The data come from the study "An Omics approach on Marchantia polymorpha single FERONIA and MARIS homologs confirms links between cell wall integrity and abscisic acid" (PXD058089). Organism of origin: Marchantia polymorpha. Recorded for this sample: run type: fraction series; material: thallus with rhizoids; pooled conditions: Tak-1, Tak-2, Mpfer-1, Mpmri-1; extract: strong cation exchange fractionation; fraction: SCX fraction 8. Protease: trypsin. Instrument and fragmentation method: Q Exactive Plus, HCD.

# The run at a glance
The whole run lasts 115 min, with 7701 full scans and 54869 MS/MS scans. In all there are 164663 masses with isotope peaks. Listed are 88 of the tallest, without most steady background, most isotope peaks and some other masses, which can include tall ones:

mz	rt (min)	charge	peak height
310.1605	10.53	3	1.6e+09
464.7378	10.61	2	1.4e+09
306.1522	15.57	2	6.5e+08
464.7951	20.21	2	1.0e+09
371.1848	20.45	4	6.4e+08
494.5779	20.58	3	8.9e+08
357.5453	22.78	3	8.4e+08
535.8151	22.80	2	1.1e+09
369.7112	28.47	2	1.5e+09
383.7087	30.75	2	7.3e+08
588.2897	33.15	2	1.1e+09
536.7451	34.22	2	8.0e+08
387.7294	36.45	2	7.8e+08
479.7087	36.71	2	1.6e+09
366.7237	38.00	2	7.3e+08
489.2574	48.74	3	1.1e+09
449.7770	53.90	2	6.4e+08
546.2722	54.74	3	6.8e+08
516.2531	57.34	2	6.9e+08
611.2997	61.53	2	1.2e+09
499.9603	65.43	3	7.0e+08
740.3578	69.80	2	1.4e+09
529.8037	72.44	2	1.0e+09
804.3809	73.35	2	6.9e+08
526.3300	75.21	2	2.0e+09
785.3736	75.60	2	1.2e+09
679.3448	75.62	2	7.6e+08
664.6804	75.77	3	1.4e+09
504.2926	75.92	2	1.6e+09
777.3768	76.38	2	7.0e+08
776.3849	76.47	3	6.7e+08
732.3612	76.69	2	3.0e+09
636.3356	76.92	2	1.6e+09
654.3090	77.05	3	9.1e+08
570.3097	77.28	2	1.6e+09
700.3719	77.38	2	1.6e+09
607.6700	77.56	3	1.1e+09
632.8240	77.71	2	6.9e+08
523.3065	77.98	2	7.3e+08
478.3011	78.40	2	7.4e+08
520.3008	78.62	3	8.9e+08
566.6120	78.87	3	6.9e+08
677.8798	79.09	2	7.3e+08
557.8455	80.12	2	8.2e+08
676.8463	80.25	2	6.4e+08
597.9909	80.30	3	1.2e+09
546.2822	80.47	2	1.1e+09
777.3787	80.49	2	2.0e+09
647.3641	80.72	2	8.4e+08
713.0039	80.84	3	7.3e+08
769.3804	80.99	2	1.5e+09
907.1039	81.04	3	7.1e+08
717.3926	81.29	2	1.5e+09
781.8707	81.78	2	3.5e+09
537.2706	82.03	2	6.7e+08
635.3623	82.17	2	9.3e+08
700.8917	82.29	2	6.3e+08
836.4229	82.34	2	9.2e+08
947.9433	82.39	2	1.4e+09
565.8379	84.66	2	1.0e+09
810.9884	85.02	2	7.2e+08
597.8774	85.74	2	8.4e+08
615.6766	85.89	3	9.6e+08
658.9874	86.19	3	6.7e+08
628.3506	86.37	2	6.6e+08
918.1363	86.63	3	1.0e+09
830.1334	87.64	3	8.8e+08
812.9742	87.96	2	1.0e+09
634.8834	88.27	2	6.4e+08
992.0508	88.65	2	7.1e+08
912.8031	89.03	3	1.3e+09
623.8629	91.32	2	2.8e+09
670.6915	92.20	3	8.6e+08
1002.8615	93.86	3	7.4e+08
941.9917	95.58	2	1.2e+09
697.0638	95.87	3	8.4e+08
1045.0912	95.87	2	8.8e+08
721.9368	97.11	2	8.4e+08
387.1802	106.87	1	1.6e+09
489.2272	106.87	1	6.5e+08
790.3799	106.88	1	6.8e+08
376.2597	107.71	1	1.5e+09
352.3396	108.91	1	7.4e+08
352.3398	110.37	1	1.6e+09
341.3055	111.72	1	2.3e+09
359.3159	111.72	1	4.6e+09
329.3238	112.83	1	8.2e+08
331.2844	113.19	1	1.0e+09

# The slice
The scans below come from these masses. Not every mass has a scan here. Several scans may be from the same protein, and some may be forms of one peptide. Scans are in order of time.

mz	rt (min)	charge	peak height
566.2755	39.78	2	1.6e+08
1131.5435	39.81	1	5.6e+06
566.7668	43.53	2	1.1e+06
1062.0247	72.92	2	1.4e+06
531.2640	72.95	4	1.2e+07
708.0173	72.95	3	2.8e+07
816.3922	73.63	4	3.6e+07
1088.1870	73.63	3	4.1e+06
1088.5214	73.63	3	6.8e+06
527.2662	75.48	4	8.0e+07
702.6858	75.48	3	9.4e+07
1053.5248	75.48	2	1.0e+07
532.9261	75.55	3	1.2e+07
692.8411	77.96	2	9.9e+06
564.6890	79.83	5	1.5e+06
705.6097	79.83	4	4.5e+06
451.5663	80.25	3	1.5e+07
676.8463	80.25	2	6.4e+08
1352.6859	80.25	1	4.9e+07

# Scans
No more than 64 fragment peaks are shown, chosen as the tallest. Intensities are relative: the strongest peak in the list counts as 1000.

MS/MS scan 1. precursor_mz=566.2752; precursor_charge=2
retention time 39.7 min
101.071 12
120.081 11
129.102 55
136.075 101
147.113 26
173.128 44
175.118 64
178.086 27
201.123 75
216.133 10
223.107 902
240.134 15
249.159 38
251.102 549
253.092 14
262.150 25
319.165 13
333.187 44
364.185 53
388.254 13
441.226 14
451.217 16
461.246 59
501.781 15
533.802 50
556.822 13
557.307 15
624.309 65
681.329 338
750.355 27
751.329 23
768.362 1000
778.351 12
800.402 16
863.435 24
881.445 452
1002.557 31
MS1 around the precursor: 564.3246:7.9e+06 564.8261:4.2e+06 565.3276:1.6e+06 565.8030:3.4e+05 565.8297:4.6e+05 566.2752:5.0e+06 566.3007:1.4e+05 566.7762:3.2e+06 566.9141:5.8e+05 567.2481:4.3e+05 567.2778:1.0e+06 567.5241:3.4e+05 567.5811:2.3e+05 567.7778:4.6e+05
Potential peptides:
#1 SYISGYQASR (confidence 99%)
Matched peaks: {"y1 +R": 175.118, "y2 +S": 262.150, "y3 +A": 333.187, "y4 +Q": 461.246, "y5 +Y": 624.309, "y6 +G": 681.329, "y7 +S": 768.362, "y8 +I": 881.445, "y8++": 441.226, "b2 +SY": 251.102, "b3 +I": 364.185, "b4 +S": 451.217, "y7-H2O": 750.355, "y7-NH3": 751.329, "y8-H2O": 863.435, "a2": 223.107, "internal IS-CO": 173.128, "internal IS": 201.123, "immonium Q": 101.071, "immonium Y": 136.075}

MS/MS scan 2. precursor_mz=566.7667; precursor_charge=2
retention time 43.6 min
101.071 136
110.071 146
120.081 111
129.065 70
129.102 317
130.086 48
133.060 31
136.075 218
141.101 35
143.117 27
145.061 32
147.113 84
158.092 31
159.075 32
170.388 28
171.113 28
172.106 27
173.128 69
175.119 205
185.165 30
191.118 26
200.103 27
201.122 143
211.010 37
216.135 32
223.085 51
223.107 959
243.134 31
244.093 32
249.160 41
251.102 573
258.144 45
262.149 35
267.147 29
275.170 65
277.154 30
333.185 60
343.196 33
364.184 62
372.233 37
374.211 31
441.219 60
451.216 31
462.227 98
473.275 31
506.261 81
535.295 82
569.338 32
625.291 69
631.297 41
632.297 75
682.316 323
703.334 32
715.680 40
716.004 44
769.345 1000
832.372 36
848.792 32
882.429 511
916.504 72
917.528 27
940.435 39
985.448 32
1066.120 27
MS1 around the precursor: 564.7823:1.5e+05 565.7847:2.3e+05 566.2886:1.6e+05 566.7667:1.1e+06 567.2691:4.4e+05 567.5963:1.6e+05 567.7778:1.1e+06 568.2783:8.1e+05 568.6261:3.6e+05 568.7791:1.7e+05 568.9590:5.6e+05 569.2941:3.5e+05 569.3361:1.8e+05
Compared with scan 1, this peptide measures about 0.98 Da heavier. Shared peaks include scan 1's b2, b3, b4, y1, y2 and y3. Moved by the same mass: that scan's y4 to 462.227, y5 to 625.291, y6 to 682.316, y7 to 769.345, y8 to 882.429.
Potential peptides:
#1 SYISGYQ[+0.9840]ASR (confidence 99%)
Matched peaks: {"y1 +R": 175.119, "y2 +S": 262.149, "y3 +A": 333.185, "y4 +Q[+0.9840]": 462.227, "y5 +Y": 625.291, "y6 +G": 682.316, "y7 +S": 769.345, "y8 +I": 882.429, "b2 +SY": 251.102, "b3 +I": 364.184, "b4 +S": 451.216, "y1-NH3": 158.092, "a2": 223.107, "internal SG": 145.061, "internal AS": 159.075, "internal IS-CO": 173.128, "internal IS": 201.122, "internal YI-CO": 249.160, "internal ISG": 258.144, "internal YI": 277.154, "immonium Y": 136.075}

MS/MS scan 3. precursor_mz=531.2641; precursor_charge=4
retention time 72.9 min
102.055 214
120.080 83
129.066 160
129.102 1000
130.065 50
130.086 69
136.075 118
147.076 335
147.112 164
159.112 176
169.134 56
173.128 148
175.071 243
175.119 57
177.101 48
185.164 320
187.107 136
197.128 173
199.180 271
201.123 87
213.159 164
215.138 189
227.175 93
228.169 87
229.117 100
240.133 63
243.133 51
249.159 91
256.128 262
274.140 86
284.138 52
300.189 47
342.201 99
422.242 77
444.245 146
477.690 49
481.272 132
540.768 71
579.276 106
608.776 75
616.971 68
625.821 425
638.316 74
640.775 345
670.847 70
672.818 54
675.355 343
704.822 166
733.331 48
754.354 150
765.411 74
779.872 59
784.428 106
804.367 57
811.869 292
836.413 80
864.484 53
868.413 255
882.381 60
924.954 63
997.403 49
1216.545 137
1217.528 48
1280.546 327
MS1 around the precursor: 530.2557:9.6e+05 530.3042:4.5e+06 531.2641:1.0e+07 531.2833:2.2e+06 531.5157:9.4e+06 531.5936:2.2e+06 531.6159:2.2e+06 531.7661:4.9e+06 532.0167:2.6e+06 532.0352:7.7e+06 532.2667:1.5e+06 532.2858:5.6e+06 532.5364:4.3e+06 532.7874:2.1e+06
Potential peptides:
#1 SSVLLDVKPWDDETDM[+15.9949]KK (confidence 99%)
Matched peaks: {"y1 +K": 147.112, "y3 +M[+15.9949]K": 422.242, "y5 +TD": 638.316, "y7 +DE": 882.381, "y8 +D": 997.403, "y10 +PW": 1280.546, "y10++": 640.775, "y11++ +K": 704.822, "y12++ +V": 754.354, "y13++ +D": 811.869, "y14++ +L": 868.413, "y14+++": 579.276, "y15++ +L": 924.954, "y15+++": 616.971, "b2 +SS": 175.071, "b3 +V": 274.140, "y1-H2O": 129.102, "y1-NH3": 130.086, "y10-CH4SO": 1216.545, "y10-CH4SO++": 608.776, "y13-CH4SO++": 779.872, "y14-CH4SO++": 836.413, "b3-H2O": 256.128, "a2": 147.076, "internal SVL": 300.189, "internal LLD": 342.201, "immonium E": 102.055}

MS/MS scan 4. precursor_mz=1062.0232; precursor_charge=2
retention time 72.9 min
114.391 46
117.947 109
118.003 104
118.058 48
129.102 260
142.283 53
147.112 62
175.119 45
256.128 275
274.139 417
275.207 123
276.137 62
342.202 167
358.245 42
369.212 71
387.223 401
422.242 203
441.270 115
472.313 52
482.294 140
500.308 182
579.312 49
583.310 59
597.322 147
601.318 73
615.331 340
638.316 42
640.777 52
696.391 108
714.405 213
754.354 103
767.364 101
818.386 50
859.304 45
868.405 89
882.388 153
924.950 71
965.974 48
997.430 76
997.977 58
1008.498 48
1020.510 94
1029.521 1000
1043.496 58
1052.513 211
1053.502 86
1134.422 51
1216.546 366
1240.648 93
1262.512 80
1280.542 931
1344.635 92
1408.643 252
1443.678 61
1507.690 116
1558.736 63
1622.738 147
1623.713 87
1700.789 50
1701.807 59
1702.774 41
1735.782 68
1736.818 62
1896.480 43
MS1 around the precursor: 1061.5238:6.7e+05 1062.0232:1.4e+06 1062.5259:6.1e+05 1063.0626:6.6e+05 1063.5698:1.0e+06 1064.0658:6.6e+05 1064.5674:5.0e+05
Potential peptides:
#1 SSVLLDVKPWDDETDM[+15.9949]KK via the M+1 peak (confidence 99%)
Matched peaks: {"y1 +K": 147.112, "y2 +K": 275.207, "y3 +M[+15.9949]": 422.242, "y5 +TD": 638.316, "y6 +E": 767.364, "y7 +D": 882.388, "y8 +D": 997.430, "y10 +PW": 1280.542, "y10++": 640.777, "y11 +K": 1408.643, "y12 +V": 1507.690, "y12++": 754.354, "y13 +D": 1622.738, "y14++ +L": 868.405, "y15++ +L": 924.950, "b3 +SSV": 274.139, "b4 +L": 387.223, "b5 +L": 500.308, "b6 +D": 615.331, "b7 +V": 714.405, "b11": 1240.648, "b15": 1700.789, "y1-H2O": 129.102, "y3-CH4SO": 358.245, "y7-CH4SO": 818.386, "y10-CH4SO": 1216.546, "y10-H2O": 1262.512, "y11-CH4SO": 1344.635, "y13-CH4SO": 1558.736, "y16-NH3++": 965.974, "b3-H2O": 256.128, "b4-H2O": 369.212, "b5-H2O": 482.294, "b6-H2O": 597.322, "b7-H2O": 696.391, "a5": 472.313, "parent-CH4SO++": 1029.521, "parent-H2O++": 1052.513, "internal M[+15.9949]K": 276.137, "internal LLD": 342.202, "internal VLLD": 441.270, "b15 isotope": 1701.807}

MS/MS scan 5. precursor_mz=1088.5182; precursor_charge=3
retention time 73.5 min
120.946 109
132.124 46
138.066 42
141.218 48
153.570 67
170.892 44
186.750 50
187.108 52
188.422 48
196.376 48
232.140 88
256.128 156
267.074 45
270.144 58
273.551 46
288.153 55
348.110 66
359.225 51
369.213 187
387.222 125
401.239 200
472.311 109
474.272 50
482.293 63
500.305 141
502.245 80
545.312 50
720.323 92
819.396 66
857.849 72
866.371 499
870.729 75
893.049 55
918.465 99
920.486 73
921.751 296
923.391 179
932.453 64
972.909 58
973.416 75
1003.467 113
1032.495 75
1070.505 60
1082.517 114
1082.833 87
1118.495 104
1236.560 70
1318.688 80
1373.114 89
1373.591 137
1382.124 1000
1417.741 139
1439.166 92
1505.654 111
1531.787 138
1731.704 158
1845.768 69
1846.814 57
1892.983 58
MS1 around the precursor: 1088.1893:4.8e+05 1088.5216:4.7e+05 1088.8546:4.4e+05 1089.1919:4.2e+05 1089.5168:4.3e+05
Potential peptides:
#1 VSSLLPGHEGLEVVNPEGSQDDAEEEANKGR via the M+1 peak (confidence 99%)
Matched peaks: {"y2 +GR": 232.140, "y4 +NK": 474.272, "y5 +A": 545.312, "y8 +EEE": 932.453, "y9 +A": 1003.467, "y9++": 502.245, "y10 +D": 1118.495, "y14": 1505.654, "y16++ +PE": 866.371, "y17 +N": 1845.768, "y17++": 923.391, "y23++": 1236.560, "y26++ +PGH": 1382.124, "b2 +VS": 187.108, "b4 +SL": 387.222, "b5 +L": 500.305, "b9": 920.486, "b13": 1318.688, "b14 +V": 1417.741, "b15 +N": 1531.787, "y16-NH3++": 857.849, "y26-H2O++": 1373.114, "y26-NH3++": 1373.591, "b3-H2O": 256.128, "b4-H2O": 369.213, "b5-H2O": 482.293, "a4": 359.225, "a5": 472.311, "parent-NH3+++": 1082.517, "internal SSL-H2O": 270.144, "internal SSL": 288.153, "internal SSLL": 401.239}

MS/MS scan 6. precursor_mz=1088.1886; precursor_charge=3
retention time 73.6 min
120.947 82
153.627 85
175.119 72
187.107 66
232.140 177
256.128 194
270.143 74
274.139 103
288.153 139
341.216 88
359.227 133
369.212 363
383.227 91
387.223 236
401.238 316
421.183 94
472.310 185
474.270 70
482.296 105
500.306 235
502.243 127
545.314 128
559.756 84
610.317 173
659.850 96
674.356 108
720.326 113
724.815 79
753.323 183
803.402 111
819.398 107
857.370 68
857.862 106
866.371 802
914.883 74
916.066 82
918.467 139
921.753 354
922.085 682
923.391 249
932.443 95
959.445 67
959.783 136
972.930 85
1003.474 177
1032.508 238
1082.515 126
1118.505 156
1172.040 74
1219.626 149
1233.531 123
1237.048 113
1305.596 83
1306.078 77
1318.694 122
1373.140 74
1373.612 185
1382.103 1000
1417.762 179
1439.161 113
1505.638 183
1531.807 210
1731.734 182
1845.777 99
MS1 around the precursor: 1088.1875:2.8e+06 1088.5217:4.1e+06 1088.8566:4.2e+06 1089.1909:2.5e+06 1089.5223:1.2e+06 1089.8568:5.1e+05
Potential peptides:
#1 VSSLLPGHEGLEVVNPEGSQDDAEEEANKGR (confidence 99%)
Matched peaks: {"y1 +R": 175.119, "y2 +G": 232.140, "y5 +ANK": 545.314, "y6 +E": 674.356, "y7 +E": 803.402, "y8 +E": 932.443, "y9 +A": 1003.474, "y9++": 502.243, "y10 +D": 1118.505, "y10++": 559.756, "y11 +D": 1233.531, "y13++ +SQ": 724.815, "y14 +G": 1505.638, "y14++": 753.323, "y16 +PE": 1731.734, "y16++": 866.371, "y17 +N": 1845.777, "y17++": 923.391, "y18++ +V": 972.930, "y22++": 1172.040, "b2 +VS": 187.107, "b3 +S": 274.139, "b4 +L": 387.223, "b5 +L": 500.306, "b12": 1219.626, "b12++": 610.317, "b13 +V": 1318.694, "b13++": 659.850, "b14 +V": 1417.762, "b15 +N": 1531.807, "y16-H2O++": 857.370, "y16-NH3++": 857.862, "y17-NH3++": 914.883, "y26-NH3++": 1373.612, "b3-H2O": 256.128, "b4-H2O": 369.212, "b5-H2O": 482.296, "a4": 359.227, "a5": 472.310, "parent-NH3+++": 1082.515, "internal SSL-H2O": 270.143, "internal SSL": 288.153, "internal SSLL": 401.238, "internal PGHE": 421.183}

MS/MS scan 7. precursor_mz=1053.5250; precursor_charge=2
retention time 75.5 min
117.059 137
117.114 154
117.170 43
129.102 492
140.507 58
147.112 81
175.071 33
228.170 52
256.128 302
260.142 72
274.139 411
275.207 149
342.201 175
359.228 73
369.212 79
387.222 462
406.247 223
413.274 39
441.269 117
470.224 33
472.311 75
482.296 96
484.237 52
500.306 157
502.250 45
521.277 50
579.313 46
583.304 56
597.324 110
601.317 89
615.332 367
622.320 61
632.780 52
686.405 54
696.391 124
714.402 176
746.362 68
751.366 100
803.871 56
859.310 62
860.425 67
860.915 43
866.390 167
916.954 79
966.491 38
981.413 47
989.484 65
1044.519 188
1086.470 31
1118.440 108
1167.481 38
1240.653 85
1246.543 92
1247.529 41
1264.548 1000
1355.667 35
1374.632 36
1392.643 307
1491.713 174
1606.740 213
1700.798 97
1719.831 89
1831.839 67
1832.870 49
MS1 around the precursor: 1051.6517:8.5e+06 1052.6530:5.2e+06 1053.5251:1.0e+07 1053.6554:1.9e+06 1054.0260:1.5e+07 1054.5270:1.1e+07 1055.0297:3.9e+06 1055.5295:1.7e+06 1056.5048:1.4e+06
Compared with scan 3, the neutral mass is about 15.99 Da lighter. Shared peaks include that scan's b2, b3 and y1. Moved by the same mass: that scan's y3 to 406.247, y5 to 622.320, y7 to 866.390, y8 to 981.413, y10 to 1264.548.
Potential peptides:
#1 SSVLLDVKPWDDETDMKK (confidence 99%)
Matched peaks: {"y1 +K": 147.112, "y2 +K": 275.207, "y3 +M": 406.247, "y4 +D": 521.277, "y5 +T": 622.320, "y6 +E": 751.366, "y7 +D": 866.390, "y8 +D": 981.413, "y10 +PW": 1264.548, "y10++": 632.780, "y11 +K": 1392.643, "y12 +V": 1491.713, "y12++": 746.362, "y13 +D": 1606.740, "y13++": 803.871, "y14 +L": 1719.831, "y15++ +L": 916.954, "y16++ +V": 966.491, "b2 +SS": 175.071, "b3 +V": 274.139, "b4 +L": 387.222, "b5 +L": 500.306, "b6 +D": 615.332, "b7 +V": 714.402, "b11": 1240.653, "b15": 1700.798, "b16 +M": 1831.839, "y1-H2O": 129.102, "y10-H2O": 1246.543, "y10-NH3": 1247.529, "y11-H2O": 1374.632, "b3-H2O": 256.128, "b4-H2O": 369.212, "b5-H2O": 482.296, "b6-H2O": 597.324, "b7-H2O": 696.391, "a4": 359.228, "a5": 472.311, "a7": 686.405, "parent-H2O++": 1044.519, "internal VK": 228.170, "internal MK": 260.142, "internal LLD": 342.201, "internal SVLL": 413.274, "internal VLLD": 441.269}

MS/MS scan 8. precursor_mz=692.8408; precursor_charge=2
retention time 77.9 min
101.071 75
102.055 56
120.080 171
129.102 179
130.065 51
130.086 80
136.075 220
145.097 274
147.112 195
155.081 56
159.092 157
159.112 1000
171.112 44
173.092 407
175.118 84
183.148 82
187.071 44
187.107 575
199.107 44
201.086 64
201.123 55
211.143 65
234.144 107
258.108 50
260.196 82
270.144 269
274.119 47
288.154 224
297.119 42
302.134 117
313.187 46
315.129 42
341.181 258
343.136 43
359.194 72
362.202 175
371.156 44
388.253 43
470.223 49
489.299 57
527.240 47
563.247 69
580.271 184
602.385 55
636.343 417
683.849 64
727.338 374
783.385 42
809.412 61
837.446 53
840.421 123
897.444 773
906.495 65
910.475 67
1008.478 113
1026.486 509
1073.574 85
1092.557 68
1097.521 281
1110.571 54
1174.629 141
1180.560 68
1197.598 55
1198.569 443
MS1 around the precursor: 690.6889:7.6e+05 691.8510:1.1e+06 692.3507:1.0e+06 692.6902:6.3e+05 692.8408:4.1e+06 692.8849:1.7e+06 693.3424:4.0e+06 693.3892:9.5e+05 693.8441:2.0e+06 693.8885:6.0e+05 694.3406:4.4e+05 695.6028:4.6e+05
Potential peptides:
#1 SVTAEGLFW[+31.9898]GASK (confidence 90%)
Matched peaks: {"y1 +K": 147.112, "y2 +S": 234.144, "y4 +GA": 362.202, "y5 +W[+31.9898]": 580.271, "y6 +F": 727.338, "y7 +L": 840.421, "y8 +G": 897.444, "y9 +E": 1026.486, "y10 +A": 1097.521, "y11 +T": 1198.569, "b2 +SV": 187.107, "b3 +T": 288.154, "b4 +A": 359.194, "y1-H2O": 129.102, "y1-NH3": 130.086, "y5-NH3": 563.247, "y9-H2O": 1008.478, "y11-H2O": 1180.560, "b3-H2O": 270.144, "b4-H2O": 341.181, "b5-H2O": 470.223, "b6-H2O": 527.240, "a2": 159.112, "internal TA-CO": 145.097, "internal TA-H2O": 155.081, "internal GL": 171.112, "internal TA": 173.092, "internal EG": 187.071, "internal AE": 201.086, "internal VT": 201.123, "internal AEG": 258.108, "internal TAE": 302.134, "immonium E": 102.055, "immonium F": 120.080, "immonium W": 159.092}

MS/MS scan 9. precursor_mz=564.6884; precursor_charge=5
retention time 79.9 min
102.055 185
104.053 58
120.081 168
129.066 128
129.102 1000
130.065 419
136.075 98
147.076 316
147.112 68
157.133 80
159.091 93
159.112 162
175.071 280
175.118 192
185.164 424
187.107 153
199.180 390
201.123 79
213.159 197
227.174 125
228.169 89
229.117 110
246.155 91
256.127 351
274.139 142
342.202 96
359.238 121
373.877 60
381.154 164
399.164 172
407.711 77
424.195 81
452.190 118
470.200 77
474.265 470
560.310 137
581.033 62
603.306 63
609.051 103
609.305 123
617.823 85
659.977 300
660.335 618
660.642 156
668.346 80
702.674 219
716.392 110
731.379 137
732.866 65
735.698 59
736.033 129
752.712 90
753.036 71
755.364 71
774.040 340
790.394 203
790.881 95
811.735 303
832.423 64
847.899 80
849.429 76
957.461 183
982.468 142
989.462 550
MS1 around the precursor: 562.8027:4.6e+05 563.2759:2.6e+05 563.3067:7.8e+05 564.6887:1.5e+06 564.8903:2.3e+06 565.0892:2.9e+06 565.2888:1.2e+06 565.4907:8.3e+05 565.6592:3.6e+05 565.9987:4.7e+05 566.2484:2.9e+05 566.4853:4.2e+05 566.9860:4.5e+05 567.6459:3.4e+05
Against scan 3, this peptide measures about 697.38 Da heavier. The peaks in common include that scan's b2 and b3. Moved by the same mass, divided by the ion's charge: that scan's y10++ to 989.462 (y16++ here), y14+++ to 811.735 (y20+++ here).
Potential peptides:
#1 SSVLLDVKPWDDETDM[+15.9949]KKLEEAVR (confidence 99%)
Matched peaks: {"y1 +R": 175.118, "y4 +EAV": 474.265, "y5 +E": 603.306, "y6 +L": 716.392, "y9++ +M[+15.9949]KK": 560.310, "y9+++": 373.877, "y10++ +D": 617.823, "y11++ +T": 668.346, "y12++ +E": 732.866, "y14++ +DD": 847.899, "y16++ +PW": 989.462, "y16+++": 659.977, "y17+++ +K": 702.674, "y18+++ +V": 735.698, "y19+++ +D": 774.040, "y20+++ +L": 811.735, "b2 +SS": 175.071, "b3 +V": 274.139, "y10-NH3++": 609.305, "y16-CH4SO++": 957.461, "b3-H2O": 256.127, "a2": 147.076, "internal SV-CO": 159.112, "internal VL-CO": 185.164, "internal SV": 187.107, "internal LL-CO": 199.180, "internal LD-CO": 201.123, "internal VL": 213.159, "internal LL": 227.174, "internal VK": 228.169, "internal LD": 229.117, "internal LLD": 342.202, "internal PWD": 399.164, "immonium E": 102.055, "immonium M": 104.053, "immonium W": 159.091, "y18+++ isotope": 736.033}

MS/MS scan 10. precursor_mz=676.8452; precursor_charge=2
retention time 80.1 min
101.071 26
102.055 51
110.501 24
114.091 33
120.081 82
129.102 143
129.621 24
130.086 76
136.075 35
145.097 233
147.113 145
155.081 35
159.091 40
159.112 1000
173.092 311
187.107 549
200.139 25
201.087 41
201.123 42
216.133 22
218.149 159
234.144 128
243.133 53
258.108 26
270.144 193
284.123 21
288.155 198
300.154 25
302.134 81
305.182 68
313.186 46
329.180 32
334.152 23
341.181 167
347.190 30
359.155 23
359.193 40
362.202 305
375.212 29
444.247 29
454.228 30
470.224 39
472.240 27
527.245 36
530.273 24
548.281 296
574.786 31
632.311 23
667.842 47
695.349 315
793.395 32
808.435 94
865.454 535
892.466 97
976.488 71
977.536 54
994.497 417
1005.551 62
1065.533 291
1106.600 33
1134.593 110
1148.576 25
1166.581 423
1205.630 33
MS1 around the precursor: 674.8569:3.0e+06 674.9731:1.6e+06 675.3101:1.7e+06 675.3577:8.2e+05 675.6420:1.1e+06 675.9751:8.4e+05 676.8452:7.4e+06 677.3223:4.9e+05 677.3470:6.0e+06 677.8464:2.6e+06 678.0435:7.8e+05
Against scan 8, this peptide measures about 31.99 Da lighter. The peaks in common include that scan's b2, b3, b4, y1, y2 and y4. Shifted by that mass: that scan's y5 to 548.281, y6 to 695.349, y7 to 808.435, y8 to 865.454, y9 to 994.497.
Potential peptides:
#1 SVTAEGLFWGASK (confidence 99%)
Matched peaks: {"y1 +K": 147.113, "y2 +S": 234.144, "y3 +A": 305.182, "y4 +G": 362.202, "y5 +W": 548.281, "y6 +F": 695.349, "y7 +L": 808.435, "y8 +G": 865.454, "y9 +E": 994.497, "y10 +A": 1065.533, "y11 +T": 1166.581, "b2 +SV": 187.107, "b3 +T": 288.155, "b4 +A": 359.193, "y1-H2O": 129.102, "y1-NH3": 130.086, "y2-H2O": 216.133, "y5-H2O": 530.273, "y9-H2O": 976.488, "y11-H2O": 1148.576, "y11-H2O++": 574.786, "b3-H2O": 270.144, "b4-H2O": 341.181, "b5-H2O": 470.224, "b6-H2O": 527.245, "a2": 159.112, "parent-H2O++": 667.842, "internal TA-CO": 145.097, "internal TA-H2O": 155.081, "internal TA": 173.092, "internal AE": 201.087, "internal VT": 201.123, "internal AEG": 258.108, "internal TAE-H2O": 284.123, "internal EGL": 300.154, "internal TAE": 302.134, "internal FW": 334.152, "internal TAEG": 359.155, "immonium E": 102.055, "immonium F": 120.081, "immonium W": 159.091}

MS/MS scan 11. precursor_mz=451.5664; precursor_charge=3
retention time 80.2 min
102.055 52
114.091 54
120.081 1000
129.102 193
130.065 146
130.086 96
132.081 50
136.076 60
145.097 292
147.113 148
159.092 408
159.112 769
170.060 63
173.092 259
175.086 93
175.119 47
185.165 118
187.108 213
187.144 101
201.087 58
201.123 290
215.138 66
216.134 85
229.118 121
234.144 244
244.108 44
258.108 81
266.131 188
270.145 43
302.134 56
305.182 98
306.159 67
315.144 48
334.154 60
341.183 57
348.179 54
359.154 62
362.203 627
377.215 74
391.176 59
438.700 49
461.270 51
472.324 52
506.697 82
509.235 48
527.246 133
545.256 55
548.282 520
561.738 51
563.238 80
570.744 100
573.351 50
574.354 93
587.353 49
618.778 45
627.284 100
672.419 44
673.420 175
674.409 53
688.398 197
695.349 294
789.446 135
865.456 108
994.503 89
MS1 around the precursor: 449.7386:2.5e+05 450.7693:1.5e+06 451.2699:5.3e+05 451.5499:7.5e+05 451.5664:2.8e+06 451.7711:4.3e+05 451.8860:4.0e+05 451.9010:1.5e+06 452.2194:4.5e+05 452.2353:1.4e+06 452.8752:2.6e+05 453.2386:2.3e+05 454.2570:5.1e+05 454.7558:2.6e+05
Same neutral mass as scan 10, at another charge and at about the same time. Recurring here: scan 10's y1, y2, y3, y4, y5, y6, y8 and y9.
Potential peptides:
#1 SVTAEGLFWGASK (confidence 99%)
Matched peaks: {"y1 +K": 147.113, "y2 +S": 234.144, "y3 +A": 305.182, "y4 +G": 362.203, "y5 +W": 548.282, "y6 +F": 695.349, "y6++": 348.179, "y8 +GL": 865.456, "y9 +E": 994.503, "b2 +SV": 187.108, "b6": 545.256, "y1-H2O": 129.102, "y1-NH3": 130.086, "y2-H2O": 216.134, "y4-NH3++": 173.092, "y5-NH3++": 266.131, "b3-H2O": 270.145, "b4-H2O": 341.183, "b6-H2O": 527.246, "a2": 159.112, "internal AE": 201.087, "internal VT": 201.123, "internal WG": 244.108, "internal AEG": 258.108, "internal TAE": 302.134, "internal FW-CO": 306.159, "internal WGA": 315.144, "internal FW": 334.154, "internal TAEG": 359.154, "internal FWG": 391.176, "immonium E": 102.055, "immonium F": 120.081, "immonium W": 159.092}

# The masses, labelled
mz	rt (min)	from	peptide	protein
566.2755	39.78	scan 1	SYISGYQASR	Translation elongation factor EF1B beta/delta subunit guanine nucleotide exchange domain-containing protein (A0A2R6WR75)
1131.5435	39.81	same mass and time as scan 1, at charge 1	SYISGYQASR	Translation elongation factor EF1B beta/delta subunit guanine nucleotide exchange domain-containing protein (A0A2R6WR75)
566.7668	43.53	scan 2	SYISGYQ[+0.9840]ASR	Translation elongation factor EF1B beta/delta subunit guanine nucleotide exchange domain-containing protein (A0A2R6WR75)
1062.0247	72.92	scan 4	SSVLLDVKPWDDETDM[+15.9949]KK via the M+1 peak	Translation elongation factor EF1B beta/delta subunit guanine nucleotide exchange domain-containing protein (A0A2R6WR75)
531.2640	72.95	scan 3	SSVLLDVKPWDDETDM[+15.9949]KK	Translation elongation factor EF1B beta/delta subunit guanine nucleotide exchange domain-containing protein (A0A2R6WR75)
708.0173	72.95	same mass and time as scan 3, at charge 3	SSVLLDVKPWDDETDM[+15.9949]KK	Translation elongation factor EF1B beta/delta subunit guanine nucleotide exchange domain-containing protein (A0A2R6WR75)
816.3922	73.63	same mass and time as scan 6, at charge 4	VSSLLPGHEGLEVVNPEGSQDDAEEEANKGR	Oxysterol-binding protein (A0A176WI65)
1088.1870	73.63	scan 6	VSSLLPGHEGLEVVNPEGSQDDAEEEANKGR	Oxysterol-binding protein (A0A176WI65)
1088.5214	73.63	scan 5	VSSLLPGHEGLEVVNPEGSQDDAEEEANKGR via the M+1 peak	Oxysterol-binding protein (A0A176WI65)
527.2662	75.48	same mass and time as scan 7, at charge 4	SSVLLDVKPWDDETDMKK	Translation elongation factor EF1B beta/delta subunit guanine nucleotide exchange domain-containing protein (A0A2R6WR75)
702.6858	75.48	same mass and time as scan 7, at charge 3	SSVLLDVKPWDDETDMKK	Translation elongation factor EF1B beta/delta subunit guanine nucleotide exchange domain-containing protein (A0A2R6WR75)
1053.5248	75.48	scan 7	SSVLLDVKPWDDETDMKK	Translation elongation factor EF1B beta/delta subunit guanine nucleotide exchange domain-containing protein (A0A2R6WR75)
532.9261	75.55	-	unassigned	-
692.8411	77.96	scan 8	SVTAEGLFW[+31.9898]GASK	Translation elongation factor EF1B beta/delta subunit guanine nucleotide exchange domain-containing protein (A0A2R6WR75)
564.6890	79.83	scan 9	SSVLLDVKPWDDETDM[+15.9949]KKLEEAVR	Translation elongation factor EF1B beta/delta subunit guanine nucleotide exchange domain-containing protein (A0A2R6WR75)
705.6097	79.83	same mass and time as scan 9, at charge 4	SSVLLDVKPWDDETDM[+15.9949]KKLEEAVR	Translation elongation factor EF1B beta/delta subunit guanine nucleotide exchange domain-containing protein (A0A2R6WR75)
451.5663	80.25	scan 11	SVTAEGLFWGASK	Translation elongation factor EF1B beta/delta subunit guanine nucleotide exchange domain-containing protein (A0A2R6WR75)
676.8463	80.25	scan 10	SVTAEGLFWGASK	Translation elongation factor EF1B beta/delta subunit guanine nucleotide exchange domain-containing protein (A0A2R6WR75)
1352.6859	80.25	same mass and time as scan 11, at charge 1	SVTAEGLFWGASK	Translation elongation factor EF1B beta/delta subunit guanine nucleotide exchange domain-containing protein (A0A2R6WR75)

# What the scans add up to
- Scans 1, 2, 3, 4, 7, 8, 9, 10 and 11: 4 peptides of Translation elongation factor EF1B beta/delta subunit guanine nucleotide exchange domain-containing protein (MARPO_0064s0033, A0A2R6WR75). These scans cover residues 25-34 and 156-192 of its 244 residues.